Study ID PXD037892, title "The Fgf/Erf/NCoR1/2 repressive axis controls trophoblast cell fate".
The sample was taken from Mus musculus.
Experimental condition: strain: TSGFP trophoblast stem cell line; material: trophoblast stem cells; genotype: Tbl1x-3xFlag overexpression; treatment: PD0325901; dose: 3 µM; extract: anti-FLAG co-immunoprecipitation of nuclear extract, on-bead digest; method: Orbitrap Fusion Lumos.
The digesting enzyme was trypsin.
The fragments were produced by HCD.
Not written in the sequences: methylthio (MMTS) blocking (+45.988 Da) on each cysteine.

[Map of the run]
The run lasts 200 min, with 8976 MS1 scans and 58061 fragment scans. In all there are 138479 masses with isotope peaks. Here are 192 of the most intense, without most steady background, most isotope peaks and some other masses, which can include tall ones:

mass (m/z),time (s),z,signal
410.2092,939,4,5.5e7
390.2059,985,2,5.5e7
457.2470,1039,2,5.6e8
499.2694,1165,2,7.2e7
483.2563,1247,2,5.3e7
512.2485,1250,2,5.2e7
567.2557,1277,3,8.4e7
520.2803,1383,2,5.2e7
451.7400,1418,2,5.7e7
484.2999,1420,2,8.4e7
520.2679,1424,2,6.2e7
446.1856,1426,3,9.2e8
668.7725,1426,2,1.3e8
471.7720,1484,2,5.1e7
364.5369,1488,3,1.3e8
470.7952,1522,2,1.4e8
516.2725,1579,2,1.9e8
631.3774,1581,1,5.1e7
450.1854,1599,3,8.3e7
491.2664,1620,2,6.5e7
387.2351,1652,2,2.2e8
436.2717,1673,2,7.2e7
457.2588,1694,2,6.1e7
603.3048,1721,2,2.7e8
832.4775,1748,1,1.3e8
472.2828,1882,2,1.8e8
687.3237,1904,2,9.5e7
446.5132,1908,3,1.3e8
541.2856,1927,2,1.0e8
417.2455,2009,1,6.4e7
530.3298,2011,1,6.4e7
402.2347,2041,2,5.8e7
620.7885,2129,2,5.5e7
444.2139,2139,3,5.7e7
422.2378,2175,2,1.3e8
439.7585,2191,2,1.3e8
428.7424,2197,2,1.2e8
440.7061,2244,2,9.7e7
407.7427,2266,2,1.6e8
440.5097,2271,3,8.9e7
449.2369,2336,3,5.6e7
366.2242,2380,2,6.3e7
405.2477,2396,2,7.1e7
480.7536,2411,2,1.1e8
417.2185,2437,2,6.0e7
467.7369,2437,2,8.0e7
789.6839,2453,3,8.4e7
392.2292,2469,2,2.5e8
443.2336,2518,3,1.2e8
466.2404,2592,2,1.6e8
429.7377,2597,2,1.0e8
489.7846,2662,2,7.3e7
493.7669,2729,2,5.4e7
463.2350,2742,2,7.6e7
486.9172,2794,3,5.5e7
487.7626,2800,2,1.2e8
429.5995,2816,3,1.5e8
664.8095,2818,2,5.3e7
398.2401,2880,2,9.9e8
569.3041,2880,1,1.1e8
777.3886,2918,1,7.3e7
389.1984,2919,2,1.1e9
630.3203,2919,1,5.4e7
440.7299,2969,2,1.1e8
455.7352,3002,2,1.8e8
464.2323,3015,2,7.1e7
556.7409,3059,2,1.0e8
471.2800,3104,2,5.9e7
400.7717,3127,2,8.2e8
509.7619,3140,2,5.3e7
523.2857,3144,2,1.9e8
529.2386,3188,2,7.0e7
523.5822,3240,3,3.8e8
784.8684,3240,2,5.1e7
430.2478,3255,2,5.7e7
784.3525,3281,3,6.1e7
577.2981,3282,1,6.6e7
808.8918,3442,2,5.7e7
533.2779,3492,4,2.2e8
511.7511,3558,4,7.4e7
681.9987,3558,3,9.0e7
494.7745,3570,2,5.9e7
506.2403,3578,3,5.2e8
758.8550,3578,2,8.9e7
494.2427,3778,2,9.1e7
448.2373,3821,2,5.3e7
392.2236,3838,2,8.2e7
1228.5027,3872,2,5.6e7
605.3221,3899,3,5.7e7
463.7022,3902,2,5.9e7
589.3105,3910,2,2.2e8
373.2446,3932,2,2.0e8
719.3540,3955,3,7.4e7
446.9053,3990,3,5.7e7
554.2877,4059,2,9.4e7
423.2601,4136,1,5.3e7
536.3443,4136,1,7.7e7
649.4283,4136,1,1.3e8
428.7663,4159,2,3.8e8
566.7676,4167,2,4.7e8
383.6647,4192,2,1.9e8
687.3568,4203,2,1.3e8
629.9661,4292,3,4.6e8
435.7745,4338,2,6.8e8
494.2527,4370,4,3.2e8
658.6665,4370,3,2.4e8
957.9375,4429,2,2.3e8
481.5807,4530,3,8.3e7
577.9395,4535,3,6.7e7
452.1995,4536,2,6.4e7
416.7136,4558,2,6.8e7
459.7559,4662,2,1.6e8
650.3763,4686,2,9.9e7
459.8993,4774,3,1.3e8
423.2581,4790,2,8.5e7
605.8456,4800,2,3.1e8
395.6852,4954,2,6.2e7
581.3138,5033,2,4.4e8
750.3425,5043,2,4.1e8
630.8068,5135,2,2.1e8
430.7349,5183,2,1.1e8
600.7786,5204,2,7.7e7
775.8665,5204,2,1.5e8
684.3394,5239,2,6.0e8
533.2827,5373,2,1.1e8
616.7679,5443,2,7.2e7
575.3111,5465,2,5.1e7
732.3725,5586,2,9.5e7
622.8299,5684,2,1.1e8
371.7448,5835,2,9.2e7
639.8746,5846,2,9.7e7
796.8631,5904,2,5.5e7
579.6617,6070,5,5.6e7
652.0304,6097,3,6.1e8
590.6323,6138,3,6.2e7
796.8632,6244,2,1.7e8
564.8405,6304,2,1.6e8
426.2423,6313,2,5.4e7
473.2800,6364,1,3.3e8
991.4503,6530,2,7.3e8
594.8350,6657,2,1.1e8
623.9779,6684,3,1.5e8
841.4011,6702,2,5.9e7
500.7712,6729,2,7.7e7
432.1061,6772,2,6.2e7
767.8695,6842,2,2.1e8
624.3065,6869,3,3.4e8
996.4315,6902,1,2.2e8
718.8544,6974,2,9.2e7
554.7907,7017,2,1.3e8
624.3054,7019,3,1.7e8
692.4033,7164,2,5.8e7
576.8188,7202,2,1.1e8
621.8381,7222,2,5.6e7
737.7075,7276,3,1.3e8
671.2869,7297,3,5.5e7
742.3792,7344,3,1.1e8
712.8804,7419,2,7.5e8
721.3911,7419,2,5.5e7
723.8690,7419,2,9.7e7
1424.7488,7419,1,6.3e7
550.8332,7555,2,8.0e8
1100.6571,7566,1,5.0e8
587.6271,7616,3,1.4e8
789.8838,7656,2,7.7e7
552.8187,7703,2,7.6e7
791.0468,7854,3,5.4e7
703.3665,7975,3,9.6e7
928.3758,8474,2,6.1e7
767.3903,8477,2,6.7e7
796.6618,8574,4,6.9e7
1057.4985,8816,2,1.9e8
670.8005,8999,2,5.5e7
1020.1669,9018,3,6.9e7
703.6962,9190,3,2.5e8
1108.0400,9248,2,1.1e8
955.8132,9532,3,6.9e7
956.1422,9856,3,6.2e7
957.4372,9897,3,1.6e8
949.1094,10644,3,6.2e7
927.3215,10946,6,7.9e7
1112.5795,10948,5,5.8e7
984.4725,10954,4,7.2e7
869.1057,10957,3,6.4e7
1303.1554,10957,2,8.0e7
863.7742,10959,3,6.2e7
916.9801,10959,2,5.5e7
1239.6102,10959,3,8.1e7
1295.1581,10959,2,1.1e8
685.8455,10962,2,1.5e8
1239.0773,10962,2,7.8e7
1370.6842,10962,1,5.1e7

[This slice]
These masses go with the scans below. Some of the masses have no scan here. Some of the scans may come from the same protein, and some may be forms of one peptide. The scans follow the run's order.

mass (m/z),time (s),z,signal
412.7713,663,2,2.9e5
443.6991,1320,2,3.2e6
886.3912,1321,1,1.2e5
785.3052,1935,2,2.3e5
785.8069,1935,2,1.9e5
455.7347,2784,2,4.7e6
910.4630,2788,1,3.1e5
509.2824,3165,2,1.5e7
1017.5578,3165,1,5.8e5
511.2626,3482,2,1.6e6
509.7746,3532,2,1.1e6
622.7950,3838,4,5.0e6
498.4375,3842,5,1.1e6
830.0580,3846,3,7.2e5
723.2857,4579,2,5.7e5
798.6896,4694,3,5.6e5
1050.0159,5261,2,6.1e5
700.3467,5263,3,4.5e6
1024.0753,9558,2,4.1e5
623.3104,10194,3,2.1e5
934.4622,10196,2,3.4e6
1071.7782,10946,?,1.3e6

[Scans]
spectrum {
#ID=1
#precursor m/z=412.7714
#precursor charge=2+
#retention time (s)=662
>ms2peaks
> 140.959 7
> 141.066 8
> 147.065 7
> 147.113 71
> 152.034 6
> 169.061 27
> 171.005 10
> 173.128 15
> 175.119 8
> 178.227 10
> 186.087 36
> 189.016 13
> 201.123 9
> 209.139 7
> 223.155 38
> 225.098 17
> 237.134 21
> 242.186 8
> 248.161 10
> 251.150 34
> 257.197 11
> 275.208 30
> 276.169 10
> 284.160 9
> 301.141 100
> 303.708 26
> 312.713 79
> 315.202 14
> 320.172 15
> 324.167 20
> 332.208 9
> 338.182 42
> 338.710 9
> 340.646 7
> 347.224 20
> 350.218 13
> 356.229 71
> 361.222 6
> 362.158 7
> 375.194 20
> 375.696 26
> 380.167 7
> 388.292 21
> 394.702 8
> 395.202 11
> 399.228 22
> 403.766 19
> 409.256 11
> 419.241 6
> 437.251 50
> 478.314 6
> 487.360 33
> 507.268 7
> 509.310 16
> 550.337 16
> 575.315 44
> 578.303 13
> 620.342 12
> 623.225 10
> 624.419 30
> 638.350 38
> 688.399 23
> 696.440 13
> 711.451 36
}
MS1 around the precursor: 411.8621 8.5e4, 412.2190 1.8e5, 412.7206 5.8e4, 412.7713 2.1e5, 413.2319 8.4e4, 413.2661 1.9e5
Annotation: 312.71 = y5++, 147.11 = y1, 356.23 = y6++, 437.25 = b4, 338.18 = b3, 711.45 = y6, 487.36 = y4, 275.21 = y2, 624.42 = y5, 388.29 = y3, 237.13 = HV internal, 324.17 = SHV internal, 347.22 = y6-H2O++, 403.77 = p-H2O++, 225.10 = SH internal, 550.34 = b5, 173.13 = a2, 320.17 = b3-H2O, 350.22 = HVI internal, 257.20 = y2-H2O, 409.26 = a4, 201.12 = b2, 242.19 = IK internal, 209.14 = HV-CO internal, 419.24 = b4-H2O, 478.31 = HVIK internal
Candidate: LSHVIKK - near certain

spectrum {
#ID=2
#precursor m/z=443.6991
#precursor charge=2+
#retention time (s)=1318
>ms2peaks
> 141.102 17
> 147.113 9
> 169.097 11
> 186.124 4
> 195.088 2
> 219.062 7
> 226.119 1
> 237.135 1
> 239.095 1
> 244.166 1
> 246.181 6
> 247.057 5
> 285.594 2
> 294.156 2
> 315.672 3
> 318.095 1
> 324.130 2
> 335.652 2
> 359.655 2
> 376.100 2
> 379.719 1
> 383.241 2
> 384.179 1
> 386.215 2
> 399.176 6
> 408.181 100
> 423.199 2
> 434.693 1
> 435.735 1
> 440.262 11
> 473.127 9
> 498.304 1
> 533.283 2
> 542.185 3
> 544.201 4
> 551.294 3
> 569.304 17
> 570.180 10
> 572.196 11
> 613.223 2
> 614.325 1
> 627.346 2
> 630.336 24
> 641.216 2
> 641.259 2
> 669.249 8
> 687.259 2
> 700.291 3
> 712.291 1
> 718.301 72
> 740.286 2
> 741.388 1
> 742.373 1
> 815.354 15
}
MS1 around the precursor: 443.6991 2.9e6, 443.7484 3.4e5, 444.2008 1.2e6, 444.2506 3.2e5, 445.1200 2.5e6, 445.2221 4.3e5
Annotation: 408.18 = y7++, 718.30 = y6, 141.10 = a2, 569.30 = y5, 815.35 = y7, 440.26 = y4, 169.10 = b2, 570.18 = PCEGH internal, 473.13 = CEGH internal, 147.11 = y1, 669.25 = PCEGHV internal, 219.06 = PC-CO internal, 399.18 = y7-H2O++, 246.18 = y2, 247.06 = PC internal, 700.29 = y6-H2O, 551.29 = y5-H2O, 383.24 = y3, 641.22 = b6, 324.13 = EGH internal, 294.16 = GHV internal, 423.20 = EGHV internal, 376.10 = PCE internal, 359.66 = y6++, 740.29 = b7, 195.09 = GH internal, 613.22 = a6, 712.29 = a7, 318.10 = b3, 237.14 = HV internal, 434.69 = p-H2O++
Candidate: APCEGHVK - near certain

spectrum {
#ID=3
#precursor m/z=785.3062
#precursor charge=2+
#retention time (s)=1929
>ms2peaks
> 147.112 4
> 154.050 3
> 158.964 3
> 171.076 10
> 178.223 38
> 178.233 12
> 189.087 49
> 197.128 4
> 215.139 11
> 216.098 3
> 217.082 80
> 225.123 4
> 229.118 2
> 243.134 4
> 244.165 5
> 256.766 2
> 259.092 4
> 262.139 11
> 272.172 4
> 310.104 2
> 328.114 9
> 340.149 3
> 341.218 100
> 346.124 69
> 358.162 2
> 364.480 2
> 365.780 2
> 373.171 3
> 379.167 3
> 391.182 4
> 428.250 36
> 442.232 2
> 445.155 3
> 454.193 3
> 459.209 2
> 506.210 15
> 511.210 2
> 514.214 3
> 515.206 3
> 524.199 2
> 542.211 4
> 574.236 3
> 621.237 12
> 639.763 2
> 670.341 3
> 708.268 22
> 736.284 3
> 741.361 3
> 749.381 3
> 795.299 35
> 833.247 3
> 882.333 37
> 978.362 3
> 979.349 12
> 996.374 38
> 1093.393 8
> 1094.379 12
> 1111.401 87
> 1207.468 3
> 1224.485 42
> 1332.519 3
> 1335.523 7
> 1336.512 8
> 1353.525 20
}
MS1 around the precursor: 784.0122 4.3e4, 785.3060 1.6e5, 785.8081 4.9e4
Annotation: 1111.40 = y10, 217.08 = b2, 346.12 = b3, 189.09 = a2, 1224.49 = y11, 996.37 = y9, 882.33 = y8, 795.30 = y7, 708.27 = y6, 1353.53 = y12, 506.21 = y4, 979.35 = y9-NH3, 621.24 = y5, 1094.38 = y10-NH3, 262.14 = y2, 215.14 = EL-CO internal, 328.11 = b3-H2O, 1336.51 = y12-NH3, 1093.39 = y10-H2O, 1335.52 = y12-H2O, 391.18 = y3, 259.09 = EE internal, 225.12 = EL-H2O internal, 243.13 = EL internal, 147.11 = y1, 574.24 = b5, 978.36 = y9-H2O, 1207.47 = y11-NH3, 373.17 = y3-H2O, 340.15 = ELD-H2O internal, 358.16 = ELD internal, 229.12 = LD internal, 459.21 = b4
Candidate: SEELDNSSSDDEDK - near certain

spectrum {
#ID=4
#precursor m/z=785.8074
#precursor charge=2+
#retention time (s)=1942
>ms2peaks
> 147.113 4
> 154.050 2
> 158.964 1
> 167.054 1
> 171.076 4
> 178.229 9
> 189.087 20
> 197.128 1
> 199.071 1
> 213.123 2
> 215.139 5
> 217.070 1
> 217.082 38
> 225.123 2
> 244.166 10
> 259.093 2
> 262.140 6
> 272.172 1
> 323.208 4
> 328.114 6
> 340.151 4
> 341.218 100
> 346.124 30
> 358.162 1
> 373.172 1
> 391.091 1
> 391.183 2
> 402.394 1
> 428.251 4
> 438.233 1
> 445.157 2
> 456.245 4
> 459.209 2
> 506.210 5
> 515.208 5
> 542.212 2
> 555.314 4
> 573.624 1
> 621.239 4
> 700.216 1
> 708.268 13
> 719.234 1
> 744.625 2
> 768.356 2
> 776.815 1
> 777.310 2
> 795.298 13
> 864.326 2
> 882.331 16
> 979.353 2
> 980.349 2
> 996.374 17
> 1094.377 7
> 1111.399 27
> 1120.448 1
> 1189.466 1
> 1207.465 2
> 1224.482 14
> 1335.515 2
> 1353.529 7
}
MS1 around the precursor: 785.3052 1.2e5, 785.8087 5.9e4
Annotation: 217.08 = b2, 346.12 = b3, 1111.40 = y10, 189.09 = a2, 996.37 = y9, 882.33 = y8, 1224.48 = y11, 708.27 = y6, 795.30 = y7, 1094.38 = y10-NH3, 1353.53 = y12, 262.14 = y2, 328.11 = b3-H2O, 506.21 = y4, 147.11 = y1, 340.15 = ELD-H2O internal, 621.24 = y5, 391.18 = y3, 1207.47 = y11-NH3, 980.35 = y9-NH3 13C, 979.35 = y9-NH3, 1335.52 = y12-H2O, 864.33 = y8-H2O, 459.21 = b4, 259.09 = EE internal, 373.17 = y3-H2O, 358.16 = ELD internal, 199.07 = b2-H2O
Candidate: SEELDNSSSDDEDK via the M+1 peak - near certain

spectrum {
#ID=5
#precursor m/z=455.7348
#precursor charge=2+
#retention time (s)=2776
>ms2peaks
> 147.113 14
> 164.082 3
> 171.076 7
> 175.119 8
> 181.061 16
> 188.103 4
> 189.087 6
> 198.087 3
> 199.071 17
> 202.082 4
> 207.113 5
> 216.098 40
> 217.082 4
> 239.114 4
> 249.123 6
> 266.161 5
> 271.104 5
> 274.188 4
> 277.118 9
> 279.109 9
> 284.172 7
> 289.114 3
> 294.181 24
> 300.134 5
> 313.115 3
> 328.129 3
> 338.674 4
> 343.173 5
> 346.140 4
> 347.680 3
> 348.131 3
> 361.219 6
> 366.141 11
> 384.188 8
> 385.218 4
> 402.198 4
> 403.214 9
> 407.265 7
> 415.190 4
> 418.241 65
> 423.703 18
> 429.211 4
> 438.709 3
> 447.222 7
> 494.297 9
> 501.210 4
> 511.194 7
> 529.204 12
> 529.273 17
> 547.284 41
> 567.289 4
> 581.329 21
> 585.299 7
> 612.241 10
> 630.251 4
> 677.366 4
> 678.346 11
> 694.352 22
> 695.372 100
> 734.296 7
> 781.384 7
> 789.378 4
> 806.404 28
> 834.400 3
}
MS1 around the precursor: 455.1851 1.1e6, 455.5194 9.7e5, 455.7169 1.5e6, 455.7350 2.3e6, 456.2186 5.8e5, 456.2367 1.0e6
Annotation: 695.37 = y6, 216.10 = b2, 806.40 = y7-NH3, 294.18 = y2, 581.33 = y5, 199.07 = b2-NH3, 147.11 = y1, 678.35 = y6-NH3, 403.21 = y7-H2O++, 494.30 = y4, 407.27 = y3, 447.22 = p-NH3++, 271.10 = NSS-H2O internal, 402.20 = NSSL internal, 677.37 = y6-H2O, 202.08 = NS internal, 188.10 = a2, 198.09 = b2-H2O, 289.11 = NSS internal, 313.12 = b3-NH3
Candidate: SQNSSLFK - near certain
Probable co-eluting peptide: ESFEGSVR (2+), giving 175.12 = y1, 217.08 = b2, 274.19 = y2, 361.22 = y3, 418.24 = y4, 547.28 = y5, 694.35 = y6, 781.38 = y7

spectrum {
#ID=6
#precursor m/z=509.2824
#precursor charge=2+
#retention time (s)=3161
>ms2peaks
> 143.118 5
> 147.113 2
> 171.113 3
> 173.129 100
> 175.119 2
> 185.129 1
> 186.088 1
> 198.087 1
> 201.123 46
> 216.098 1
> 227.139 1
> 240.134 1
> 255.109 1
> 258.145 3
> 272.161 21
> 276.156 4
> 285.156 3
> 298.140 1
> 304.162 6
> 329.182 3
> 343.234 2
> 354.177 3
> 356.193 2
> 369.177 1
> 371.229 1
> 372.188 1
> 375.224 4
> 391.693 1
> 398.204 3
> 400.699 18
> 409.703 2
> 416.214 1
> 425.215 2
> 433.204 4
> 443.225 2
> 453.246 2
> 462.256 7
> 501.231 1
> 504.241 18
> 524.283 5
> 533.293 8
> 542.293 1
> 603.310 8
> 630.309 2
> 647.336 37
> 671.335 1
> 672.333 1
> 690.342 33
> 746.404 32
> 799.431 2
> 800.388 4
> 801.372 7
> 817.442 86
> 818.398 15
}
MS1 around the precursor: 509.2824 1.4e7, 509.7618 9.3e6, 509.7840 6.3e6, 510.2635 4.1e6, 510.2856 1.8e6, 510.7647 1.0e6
Annotation: 173.13 = a2, 817.44 = y8, 201.12 = b2, 647.34 = y6, 746.40 = y7, 272.16 = b3, 533.29 = y5, 462.26 = y4, 143.12 = AV-CO internal, 276.16 = y2, 375.22 = y3, 171.11 = AV internal, 258.15 = y2-H2O, 285.16 = AVN internal, 630.31 = y6-NH3, 356.19 = AVNA internal, 147.11 = y1, 343.23 = a4, 799.43 = y8-H2O, 371.23 = b4, 186.09 = NA internal, 372.19 = VNAS internal, 185.13 = LA internal
Candidate: SLAVNASVEK - near certain
Probable co-eluting peptide: SLQSVAEER (2+), giving 175.12 = y1, 304.16 = y2, 329.18 = b3, 416.21 = b4, 433.20 = y3, 504.24 = y4, 603.31 = y5, 690.34 = y6, 818.40 = y7

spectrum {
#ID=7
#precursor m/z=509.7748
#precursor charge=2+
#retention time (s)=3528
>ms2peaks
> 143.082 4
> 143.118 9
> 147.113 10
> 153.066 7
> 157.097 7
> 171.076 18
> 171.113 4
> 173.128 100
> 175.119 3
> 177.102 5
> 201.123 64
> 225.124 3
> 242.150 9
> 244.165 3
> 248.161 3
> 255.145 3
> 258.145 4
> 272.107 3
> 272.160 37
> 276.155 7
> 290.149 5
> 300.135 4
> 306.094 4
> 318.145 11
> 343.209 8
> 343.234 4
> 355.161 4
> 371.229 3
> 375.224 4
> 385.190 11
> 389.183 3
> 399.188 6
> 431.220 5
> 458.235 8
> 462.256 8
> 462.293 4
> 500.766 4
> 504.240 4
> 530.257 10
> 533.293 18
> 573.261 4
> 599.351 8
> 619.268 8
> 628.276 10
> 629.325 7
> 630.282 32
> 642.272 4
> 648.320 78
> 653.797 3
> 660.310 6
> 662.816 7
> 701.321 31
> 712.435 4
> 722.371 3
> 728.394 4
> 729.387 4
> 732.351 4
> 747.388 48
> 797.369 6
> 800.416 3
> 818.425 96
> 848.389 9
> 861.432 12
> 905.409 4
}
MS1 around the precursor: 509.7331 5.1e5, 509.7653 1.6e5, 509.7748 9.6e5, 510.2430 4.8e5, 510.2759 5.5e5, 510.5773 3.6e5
Against scan 6, this peptide measures about 0.98 Da heavier. Shared peaks include that scan's b2, b3, b4, y1, y2, y3, y4 and y5. Shifted by that mass: that scan's y6 to 648.32, y7 to 747.39, y8 to 818.43.
Annotation: 173.13 = a2, 818.43 = y8, 648.32 = y6, 201.12 = b2, 747.39 = y7, 272.16 = b3, 533.29 = y5, 147.11 = y1, 143.12 = AV-CO internal, 462.26 = y4, 276.16 = y2, 258.15 = y2-H2O, 171.11 = AV internal, 500.77 = p-H2O++, 375.22 = y3, 343.23 = a4, 244.17 = a3, 371.23 = b4, 800.42 = y8-H2O
Candidate: SLAVN[+0.9840]ASVEK - near certain

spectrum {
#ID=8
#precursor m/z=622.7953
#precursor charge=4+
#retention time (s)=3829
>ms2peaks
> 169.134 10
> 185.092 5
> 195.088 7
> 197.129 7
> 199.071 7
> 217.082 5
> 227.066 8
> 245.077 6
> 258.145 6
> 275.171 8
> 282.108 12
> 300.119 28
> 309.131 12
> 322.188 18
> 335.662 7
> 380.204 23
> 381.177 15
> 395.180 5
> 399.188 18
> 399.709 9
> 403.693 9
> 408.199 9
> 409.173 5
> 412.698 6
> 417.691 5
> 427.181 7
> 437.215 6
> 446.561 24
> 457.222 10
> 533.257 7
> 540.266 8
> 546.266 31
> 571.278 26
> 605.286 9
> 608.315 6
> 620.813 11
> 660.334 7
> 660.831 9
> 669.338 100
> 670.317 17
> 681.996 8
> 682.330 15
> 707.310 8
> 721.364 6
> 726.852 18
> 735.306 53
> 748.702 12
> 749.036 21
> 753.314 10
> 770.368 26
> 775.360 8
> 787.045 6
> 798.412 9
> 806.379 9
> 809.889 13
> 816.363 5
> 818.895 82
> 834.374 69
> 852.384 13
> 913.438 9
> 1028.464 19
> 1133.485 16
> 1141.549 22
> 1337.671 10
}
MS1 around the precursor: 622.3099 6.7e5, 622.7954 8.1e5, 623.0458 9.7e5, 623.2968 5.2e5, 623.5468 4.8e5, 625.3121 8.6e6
Annotation: 669.34 = y11++, 818.90 = y14++, 834.37 = b8-H2O, 735.31 = b7-H2O, 546.27 = y14+++, 300.12 = PSD internal, 571.28 = y9++, 770.37 = y13++, 446.56 = y11+++, 1141.55 = y9, 749.04 = y20+++ 13C, 1028.46 = y8, 726.85 = y12++, 399.19 = VPSD internal, 670.32 = y5, 1133.49 = b11-H2O, 682.33 = y18+++ 13C, 852.38 = b8, 809.89 = y14-H2O++, 282.11 = PSD-H2O internal, 309.13 = GHN internal, 748.70 = y20+++, 620.81 = y10++, 457.22 = y7++, 1337.67 = y11, 169.13 = VP-CO internal, 753.31 = b7, 399.71 = y6++, 408.20 = GHNV internal, 913.44 = y7, 798.41 = y6, 660.83 = y11-NH3++, 275.17 = y2, 540.27 = PVLDD internal, 682.00 = y18+++, 227.07 = b2-H2O, 660.33 = y11-H2O++, 195.09 = GH internal, 197.13 = VP internal, 335.66 = y5++, 533.26 = y4, 427.18 = b4-H2O, 245.08 = b2, 258.15 = y2-NH3, 787.05 = y21+++, 217.08 = a2, 417.69 = b8-H2O++, 185.09 = PS internal
Candidate: EDSIGHNVPSDPVLDDKHEEQK - near certain

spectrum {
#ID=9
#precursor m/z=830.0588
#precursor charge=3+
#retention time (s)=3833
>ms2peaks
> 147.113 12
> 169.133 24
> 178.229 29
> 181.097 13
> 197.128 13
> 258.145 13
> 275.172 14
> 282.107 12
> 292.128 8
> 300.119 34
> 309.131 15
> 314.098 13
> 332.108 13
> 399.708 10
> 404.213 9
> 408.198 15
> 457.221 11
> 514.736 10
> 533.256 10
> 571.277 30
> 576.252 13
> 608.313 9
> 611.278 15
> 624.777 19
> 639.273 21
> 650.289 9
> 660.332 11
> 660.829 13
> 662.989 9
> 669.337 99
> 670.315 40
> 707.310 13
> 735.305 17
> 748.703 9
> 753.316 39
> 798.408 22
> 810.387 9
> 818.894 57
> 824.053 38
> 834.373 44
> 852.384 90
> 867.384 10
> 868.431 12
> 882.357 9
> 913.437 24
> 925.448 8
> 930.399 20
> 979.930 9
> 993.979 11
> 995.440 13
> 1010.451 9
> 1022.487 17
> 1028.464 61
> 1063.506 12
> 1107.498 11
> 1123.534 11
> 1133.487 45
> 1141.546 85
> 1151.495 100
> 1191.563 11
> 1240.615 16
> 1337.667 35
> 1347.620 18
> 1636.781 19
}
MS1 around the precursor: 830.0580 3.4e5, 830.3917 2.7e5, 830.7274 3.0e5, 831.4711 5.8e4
Same neutral mass as scan 8, in a different charge state and at about the same time. Shared peaks include that scan's y7++, y8, y9, y9++, y11, y11++, y14++ and y20+++.
Annotation: 1151.50 = b11, 669.34 = y11++, 852.38 = b8, 1141.55 = y9, 1028.46 = y8, 818.89 = y14++, 1133.49 = b11-H2O, 834.37 = b8-H2O, 670.32 = y5, 753.32 = b7, 824.05 = p-H2O+++, 1337.67 = y11, 300.12 = PSD internal, 571.28 = y9++, 169.13 = VP-CO internal, 913.44 = y7, 798.41 = y6, 639.27 = b6, 1636.78 = y14, 624.78 = b12++, 1347.62 = b13, 1022.49 = y18++, 735.31 = b7-H2O, 1240.62 = y10, 611.28 = a6, 408.20 = GHNV internal, 309.13 = GHN internal, 275.17 = y2, 332.11 = b3, 258.15 = y2-NH3, 660.83 = y11-NH3++, 576.25 = b11++, 197.13 = VP internal, 314.10 = b3-H2O, 147.11 = y1, 868.43 = y15++, 282.11 = PSD-H2O internal, 993.98 = y17++, 660.33 = y11-H2O++, 1107.50 = b20++, 1123.53 = y9-H2O, 457.22 = y7++, 399.71 = y6++, 533.26 = y4, 514.74 = y8++, 1010.45 = y8-H2O, 404.21 = y3, 810.39 = y14-NH3++, 748.70 = y20+++, 925.45 = y16++
Candidate: EDSIGHNVPSDPVLDDKHEEQK - near certain

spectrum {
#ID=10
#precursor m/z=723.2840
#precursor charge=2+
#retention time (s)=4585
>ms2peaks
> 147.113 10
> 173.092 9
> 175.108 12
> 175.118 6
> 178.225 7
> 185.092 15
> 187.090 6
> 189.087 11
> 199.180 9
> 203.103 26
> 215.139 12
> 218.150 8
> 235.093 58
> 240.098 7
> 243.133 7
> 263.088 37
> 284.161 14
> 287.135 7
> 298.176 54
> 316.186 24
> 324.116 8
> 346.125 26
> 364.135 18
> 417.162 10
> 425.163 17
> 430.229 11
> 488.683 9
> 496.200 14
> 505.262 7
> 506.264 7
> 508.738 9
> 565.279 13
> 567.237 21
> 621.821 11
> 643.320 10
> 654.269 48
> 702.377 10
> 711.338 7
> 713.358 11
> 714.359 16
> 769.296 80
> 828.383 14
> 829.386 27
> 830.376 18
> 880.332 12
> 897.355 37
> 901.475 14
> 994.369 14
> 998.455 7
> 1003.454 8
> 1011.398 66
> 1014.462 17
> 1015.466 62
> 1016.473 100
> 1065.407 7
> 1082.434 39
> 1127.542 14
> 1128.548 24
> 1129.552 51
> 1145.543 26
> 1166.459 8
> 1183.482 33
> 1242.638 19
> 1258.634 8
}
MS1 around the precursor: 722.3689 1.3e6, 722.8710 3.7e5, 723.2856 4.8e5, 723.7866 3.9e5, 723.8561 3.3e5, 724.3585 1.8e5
Annotation: 769.30 = y7, 1011.40 = y9, 235.09 = a2, 654.27 = y6, 1082.43 = y10, 263.09 = b2, 897.36 = y8, 1183.48 = y11, 346.13 = b3-H2O, 567.24 = y5, 364.14 = b3, 425.16 = y3, 994.37 = y9-NH3, 496.20 = y4, 215.14 = LT internal, 880.33 = y8-NH3, 417.16 = b4-H2O, 173.09 = TA internal, 1166.46 = y11-NH3, 324.12 = y2, 1065.41 = y10-NH3, 287.14 = TAN internal, 175.12 = y1
Candidate: CLTANQN[+0.9840]SAATCR - near certain

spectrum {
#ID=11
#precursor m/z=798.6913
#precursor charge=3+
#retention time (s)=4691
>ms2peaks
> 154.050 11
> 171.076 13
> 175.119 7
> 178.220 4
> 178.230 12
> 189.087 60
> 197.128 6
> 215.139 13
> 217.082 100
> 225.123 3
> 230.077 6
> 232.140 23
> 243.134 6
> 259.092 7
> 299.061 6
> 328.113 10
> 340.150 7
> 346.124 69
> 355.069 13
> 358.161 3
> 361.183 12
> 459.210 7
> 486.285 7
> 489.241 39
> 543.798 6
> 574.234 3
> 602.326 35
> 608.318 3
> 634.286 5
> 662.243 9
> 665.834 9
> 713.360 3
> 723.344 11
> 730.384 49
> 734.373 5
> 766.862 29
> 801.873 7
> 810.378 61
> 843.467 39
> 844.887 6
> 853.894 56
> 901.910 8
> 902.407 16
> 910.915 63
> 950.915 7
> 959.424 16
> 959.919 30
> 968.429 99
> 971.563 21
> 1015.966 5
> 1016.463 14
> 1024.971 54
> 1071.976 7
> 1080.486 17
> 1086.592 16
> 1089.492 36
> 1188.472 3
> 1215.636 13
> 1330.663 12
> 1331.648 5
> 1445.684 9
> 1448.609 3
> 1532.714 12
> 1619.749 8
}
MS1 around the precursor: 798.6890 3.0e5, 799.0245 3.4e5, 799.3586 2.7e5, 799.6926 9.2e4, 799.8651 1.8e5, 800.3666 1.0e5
Against scan 3, the neutral mass is about 824.45 Da heavier. Recurring here: scan 3's b2, b3, b4 and b5. Shifted by that mass: scan 3's y1 to 971.56 (y8 here), y2 to 1086.59 (y9 here), y3 to 1215.64 (y10 here), y4 to 1330.66 (y11 here), y5 to 1445.68 (y12 here).
Annotation: 217.08 = b2, 968.43 = y17++, 346.12 = b3, 910.92 = y16++, 810.38 = y14++, 189.09 = a2, 853.89 = y15++, 1024.97 = y18++, 730.38 = y6, 489.24 = y4, 843.47 = y7, 1089.49 = y19++, 602.33 = y5, 959.92 = y17-NH3++, 766.86 = y13++, 232.14 = y2, 971.56 = y8, 1080.49 = y19-H2O++, 902.41 = y16-NH3++, 959.42 = y17-H2O++, 1086.59 = y9, 1016.46 = y18-NH3++, 1215.64 = y10, 215.14 = EL-CO internal, 361.18 = y3, 1532.71 = y13, 1330.66 = y11, 723.34 = y12++, 328.11 = b3-H2O, 665.83 = y11++, 1445.68 = y12, 1619.75 = y14, 901.91 = y16-H2O++, 340.15 = ELD-H2O internal, 175.12 = y1, 801.87 = y14-NH3++, 459.21 = b4, 259.09 = EE internal, 486.29 = y8++, 844.89 = y15-H2O++, 243.13 = EL internal, 543.80 = y9++, 230.08 = DN internal, 1015.97 = y18-H2O++, 574.23 = b5, 225.12 = EL-H2O internal, 608.32 = y10++, 358.16 = ELD internal, 713.36 = y6-NH3
Candidate: SEELDNSSSDDEDKLQIQEGR - near certain

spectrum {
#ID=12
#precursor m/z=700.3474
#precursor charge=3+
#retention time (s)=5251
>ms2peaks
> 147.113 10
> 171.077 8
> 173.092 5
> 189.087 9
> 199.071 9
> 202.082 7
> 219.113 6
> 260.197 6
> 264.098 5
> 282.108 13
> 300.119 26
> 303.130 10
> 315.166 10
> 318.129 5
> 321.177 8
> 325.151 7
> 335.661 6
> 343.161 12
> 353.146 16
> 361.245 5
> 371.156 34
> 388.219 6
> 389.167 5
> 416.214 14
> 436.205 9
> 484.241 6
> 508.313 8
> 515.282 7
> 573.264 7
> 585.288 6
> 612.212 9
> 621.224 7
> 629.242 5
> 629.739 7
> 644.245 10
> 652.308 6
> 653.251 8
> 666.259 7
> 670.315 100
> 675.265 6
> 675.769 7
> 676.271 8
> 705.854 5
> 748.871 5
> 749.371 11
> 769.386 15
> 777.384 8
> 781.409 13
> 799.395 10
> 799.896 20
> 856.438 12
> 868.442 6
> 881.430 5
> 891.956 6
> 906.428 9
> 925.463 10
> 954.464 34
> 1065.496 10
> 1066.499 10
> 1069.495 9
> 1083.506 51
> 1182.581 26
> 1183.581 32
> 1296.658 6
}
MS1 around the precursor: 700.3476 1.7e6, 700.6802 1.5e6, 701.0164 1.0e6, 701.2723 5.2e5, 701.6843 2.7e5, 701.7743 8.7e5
Annotation: 670.32 = y6, 1083.51 = y10, 371.16 = b4-H2O, 954.46 = y9, 1183.58 = y11 13C, 1182.58 = y11, 300.12 = b3-H2O, 769.39 = y7, 416.21 = LTSN internal, 799.40 = y15++, 315.17 = SNL internal, 1066.50 = y10-H2O 13C, 147.11 = y1, 303.13 = TSN internal, 1065.50 = y10-H2O, 189.09 = a2, 199.07 = b2-H2O, 436.21 = y4, 321.18 = y3, 573.26 = y5, 202.08 = SN internal, 335.66 = y6++, 652.31 = y6-H2O, 585.29 = b6-H2O, 484.24 = b5-H2O, 748.87 = y14++, 389.17 = b4, 173.09 = TA internal, 318.13 = b3
Candidate: ESTALTSNLVEGQVPHDSSK - near certain

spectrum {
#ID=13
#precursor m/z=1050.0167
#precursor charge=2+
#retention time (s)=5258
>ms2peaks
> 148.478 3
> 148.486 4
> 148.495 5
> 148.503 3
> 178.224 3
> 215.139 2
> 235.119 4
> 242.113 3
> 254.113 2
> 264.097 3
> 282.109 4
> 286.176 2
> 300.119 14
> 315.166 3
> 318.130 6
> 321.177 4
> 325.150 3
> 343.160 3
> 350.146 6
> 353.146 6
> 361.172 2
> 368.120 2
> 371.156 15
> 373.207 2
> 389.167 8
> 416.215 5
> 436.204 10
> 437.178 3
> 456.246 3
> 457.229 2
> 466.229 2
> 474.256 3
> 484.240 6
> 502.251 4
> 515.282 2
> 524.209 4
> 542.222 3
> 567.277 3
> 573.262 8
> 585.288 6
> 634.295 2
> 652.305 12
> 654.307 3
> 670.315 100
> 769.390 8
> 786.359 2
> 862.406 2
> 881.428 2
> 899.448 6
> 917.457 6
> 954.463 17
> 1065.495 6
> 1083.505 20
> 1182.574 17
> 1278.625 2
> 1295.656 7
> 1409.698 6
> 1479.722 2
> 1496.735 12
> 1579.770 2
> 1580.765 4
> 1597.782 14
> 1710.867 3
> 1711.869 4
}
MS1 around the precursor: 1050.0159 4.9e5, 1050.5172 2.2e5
The same neutral mass as scan 12, at another charge and at about the same time. The peaks in common include scan 12's y3, y4, y5, y6, y7, y9, y10 and y11.
Annotation: 670.32 = y6, 1083.51 = y10, 1182.57 = y11, 954.46 = y9, 371.16 = b4-H2O, 1597.78 = y15, 300.12 = b3-H2O, 652.31 = y6-H2O, 1496.74 = y14, 436.20 = y4, 389.17 = b4, 769.39 = y7, 573.26 = y5, 1295.66 = y12, 1409.70 = y13, 1065.50 = y10-H2O, 585.29 = b6-H2O, 899.45 = b9-H2O, 917.46 = b9, 484.24 = b5-H2O, 350.15 = PHD internal, 318.13 = b3, 416.22 = LTSN internal, 321.18 = y3, 235.12 = PH internal, 1711.87 = y16 13C, 502.25 = b5, 524.21 = PHDSS internal, 1580.77 = y15-NH3, 474.26 = a5, 1710.87 = y16, 456.25 = NLVE internal, 437.18 = PHDS internal, 315.17 = SNL internal, 361.17 = a4, 286.18 = TAL internal, 1579.77 = y15-H2O, 373.21 = STAL internal, 1278.63 = y12-NH3, 215.14 = LT internal, 786.36 = b8-H2O
Candidate: ESTALTSNLVEGQVPHDSSK - near certain

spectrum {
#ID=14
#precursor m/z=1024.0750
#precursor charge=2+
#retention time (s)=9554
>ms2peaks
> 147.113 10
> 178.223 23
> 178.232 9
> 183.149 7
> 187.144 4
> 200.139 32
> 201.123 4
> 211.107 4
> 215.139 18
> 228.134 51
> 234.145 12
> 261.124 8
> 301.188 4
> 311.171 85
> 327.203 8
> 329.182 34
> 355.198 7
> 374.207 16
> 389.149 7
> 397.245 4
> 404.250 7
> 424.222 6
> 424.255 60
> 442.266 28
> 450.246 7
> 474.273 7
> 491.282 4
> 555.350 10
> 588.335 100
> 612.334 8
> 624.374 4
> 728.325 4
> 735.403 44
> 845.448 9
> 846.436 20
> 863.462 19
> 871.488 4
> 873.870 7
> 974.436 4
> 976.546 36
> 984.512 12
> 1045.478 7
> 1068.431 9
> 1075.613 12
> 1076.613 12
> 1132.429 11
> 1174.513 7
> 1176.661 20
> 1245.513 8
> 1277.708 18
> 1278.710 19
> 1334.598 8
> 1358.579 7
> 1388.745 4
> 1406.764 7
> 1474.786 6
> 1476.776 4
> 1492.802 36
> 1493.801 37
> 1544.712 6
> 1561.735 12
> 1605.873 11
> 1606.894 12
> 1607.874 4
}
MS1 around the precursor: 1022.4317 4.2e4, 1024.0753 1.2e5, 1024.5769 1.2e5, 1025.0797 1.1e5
Annotation: 588.34 = y6, 311.17 = b3-H2O, 424.26 = b4-H2O, 228.13 = b2, 735.40 = y7, 1493.80 = y14 13C, 1492.80 = y14, 976.55 = y9, 329.18 = b3, 200.14 = a2, 442.27 = b4, 846.44 = y8-NH3, 1176.66 = y11, 863.46 = y8, 1278.71 = y12 13C, 1277.71 = y12, 215.14 = IT internal, 234.15 = y2, 1076.61 = y10 13C, 1075.61 = y10, 1605.87 = y15, 555.35 = b5, 147.11 = y1, 845.45 = y8-H2O, 404.25 = y4, 355.20 = PSGL internal, 1474.79 = y14-H2O, 201.12 = IS internal, 871.49 = b8, 187.14 = IT-CO internal, 624.37 = b6-H2O, 1388.75 = y13-NH3, 301.19 = a3, 491.28 = y5, 211.11 = b2-NH3
Candidate: NITLISQTTVIQFPSGLSK - near certain

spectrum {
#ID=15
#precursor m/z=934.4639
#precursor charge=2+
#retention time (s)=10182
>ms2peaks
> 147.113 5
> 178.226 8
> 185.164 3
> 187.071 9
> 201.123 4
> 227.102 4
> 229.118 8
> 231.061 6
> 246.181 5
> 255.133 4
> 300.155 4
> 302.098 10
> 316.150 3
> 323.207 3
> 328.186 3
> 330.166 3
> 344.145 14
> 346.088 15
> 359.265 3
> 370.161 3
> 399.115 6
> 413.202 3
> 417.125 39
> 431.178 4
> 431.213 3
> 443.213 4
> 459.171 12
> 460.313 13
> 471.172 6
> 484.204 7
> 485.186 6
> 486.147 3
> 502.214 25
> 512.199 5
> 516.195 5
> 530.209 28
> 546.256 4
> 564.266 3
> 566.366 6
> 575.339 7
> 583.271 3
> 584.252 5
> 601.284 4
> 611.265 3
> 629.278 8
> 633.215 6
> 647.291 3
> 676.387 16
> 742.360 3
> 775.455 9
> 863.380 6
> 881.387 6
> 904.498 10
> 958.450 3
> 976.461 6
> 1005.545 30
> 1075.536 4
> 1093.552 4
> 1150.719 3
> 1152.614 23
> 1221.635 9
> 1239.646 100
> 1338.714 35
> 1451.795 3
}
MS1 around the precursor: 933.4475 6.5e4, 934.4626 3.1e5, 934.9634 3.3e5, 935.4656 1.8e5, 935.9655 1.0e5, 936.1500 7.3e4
Annotation: 1239.65 = y11, 417.13 = b4, 1338.71 = y12, 1005.55 = y9, 530.21 = b5, 502.21 = a5, 1152.61 = y10, 676.39 = y6, 346.09 = DDD internal, 344.15 = DDL internal, 460.31 = y4, 459.17 = DDDL internal, 904.50 = y8, 302.10 = b3, 187.07 = b2, 775.46 = y7, 1221.64 = y11-H2O, 229.12 = DL internal, 629.28 = b6, 575.34 = y5, 863.38 = b8, 399.12 = b4-H2O, 231.06 = DD internal, 512.20 = b5-H2O, 246.18 = y2, 147.11 = y1, 443.21 = DDLV internal, 601.28 = a6, 201.12 = VT internal, 359.27 = y3, 328.19 = DLV internal, 316.15 = VTD internal, 330.17 = TEV internal, 611.27 = b6-H2O, 431.21 = TEVT internal, 1451.80 = y13
Candidate: ADDDLVSFTEVTDTLVK - near certain

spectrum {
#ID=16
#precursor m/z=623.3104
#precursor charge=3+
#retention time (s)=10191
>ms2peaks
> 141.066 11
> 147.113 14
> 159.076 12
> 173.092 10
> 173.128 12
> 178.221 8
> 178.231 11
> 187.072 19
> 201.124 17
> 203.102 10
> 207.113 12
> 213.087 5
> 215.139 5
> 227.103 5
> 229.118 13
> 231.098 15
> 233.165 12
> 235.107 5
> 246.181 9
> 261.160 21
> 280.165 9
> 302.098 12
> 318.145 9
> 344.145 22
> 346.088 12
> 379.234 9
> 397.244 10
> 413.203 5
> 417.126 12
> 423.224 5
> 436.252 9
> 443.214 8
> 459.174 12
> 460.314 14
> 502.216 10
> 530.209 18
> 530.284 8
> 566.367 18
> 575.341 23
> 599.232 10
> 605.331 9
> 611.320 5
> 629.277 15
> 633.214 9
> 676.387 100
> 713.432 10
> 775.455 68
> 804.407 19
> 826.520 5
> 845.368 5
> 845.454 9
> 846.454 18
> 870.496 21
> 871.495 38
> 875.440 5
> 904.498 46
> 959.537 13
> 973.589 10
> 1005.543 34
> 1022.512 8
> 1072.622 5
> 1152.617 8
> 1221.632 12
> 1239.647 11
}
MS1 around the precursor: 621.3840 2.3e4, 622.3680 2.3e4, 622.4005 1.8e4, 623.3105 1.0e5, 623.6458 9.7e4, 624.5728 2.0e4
Same neutral mass as scan 15, in a different charge state and at about the same time. Recurring here: scan 15's y4, y5, y6, y7, y8, y9, y10 and y11.
Annotation: 676.39 = y6, 775.46 = y7, 904.50 = y8, 1005.54 = y9, 575.34 = y5, 344.15 = DDL internal, 187.07 = b2, 530.21 = b5, 201.12 = VT internal, 629.28 = b6, 231.10 = TE internal, 147.11 = y1, 460.31 = y4, 229.12 = DL internal, 173.13 = VT-CO internal, 417.13 = b4, 159.08 = a2, 302.10 = b3, 459.17 = DDDL internal, 207.11 = SF-CO internal, 1221.63 = y11-H2O, 346.09 = DDD internal, 1239.65 = y11, 203.10 = TE-CO internal, 502.22 = a5, 246.18 = y2, 1152.62 = y10, 443.21 = DDLV internal, 215.14 = TL internal, 845.37 = b8-H2O, 611.32 = y11-H2O++, 213.09 = TE-H2O internal, 235.11 = SF internal
Candidate: ADDDLVSFTEVTDTLVK - near certain

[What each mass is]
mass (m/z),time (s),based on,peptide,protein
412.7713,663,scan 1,LSHVIKK,Setx
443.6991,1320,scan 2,APCEGHVK,Setx
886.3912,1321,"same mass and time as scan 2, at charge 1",APCEGHVK,Setx
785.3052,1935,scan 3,SEELDNSSSDDEDK,Setx
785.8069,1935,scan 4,SEELDNSSSDDEDK via the M+1 peak,Setx
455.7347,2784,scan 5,SQNSSLFK,Setx
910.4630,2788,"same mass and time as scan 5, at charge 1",SQNSSLFK,Setx
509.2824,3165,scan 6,SLAVNASVEK,Setx
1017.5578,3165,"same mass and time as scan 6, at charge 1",SLAVNASVEK,Setx
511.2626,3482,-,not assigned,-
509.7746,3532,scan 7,SLAVN[+0.9840]ASVEK,Setx
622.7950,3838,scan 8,EDSIGHNVPSDPVLDDKHEEQK,Setx
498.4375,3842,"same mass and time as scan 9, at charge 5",EDSIGHNVPSDPVLDDKHEEQK,Setx
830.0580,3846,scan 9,EDSIGHNVPSDPVLDDKHEEQK,Setx
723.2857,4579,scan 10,CLTANQN[+0.9840]SAATCR,Setx
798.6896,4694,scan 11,SEELDNSSSDDEDKLQIQEGR,Setx
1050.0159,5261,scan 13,ESTALTSNLVEGQVPHDSSK,Setx
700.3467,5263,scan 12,ESTALTSNLVEGQVPHDSSK,Setx
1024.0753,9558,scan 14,NITLISQTTVIQFPSGLSK,Setx
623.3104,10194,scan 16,ADDDLVSFTEVTDTLVK,Setx
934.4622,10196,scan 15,ADDDLVSFTEVTDTLVK,Setx
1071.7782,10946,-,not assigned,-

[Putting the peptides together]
- Scans 1, 2, 3, 4, 5, 6, 7, 8, 9, 10, 11, 12, 13, 14, 15 and 16: 11 peptides of Probable helicase senataxin (Setx, A2AKX3). These scans cover residues 788-794, 830-859, 864-909, 921-940, 952-970, 983-995 and 1038-1047 of its 2646 residues.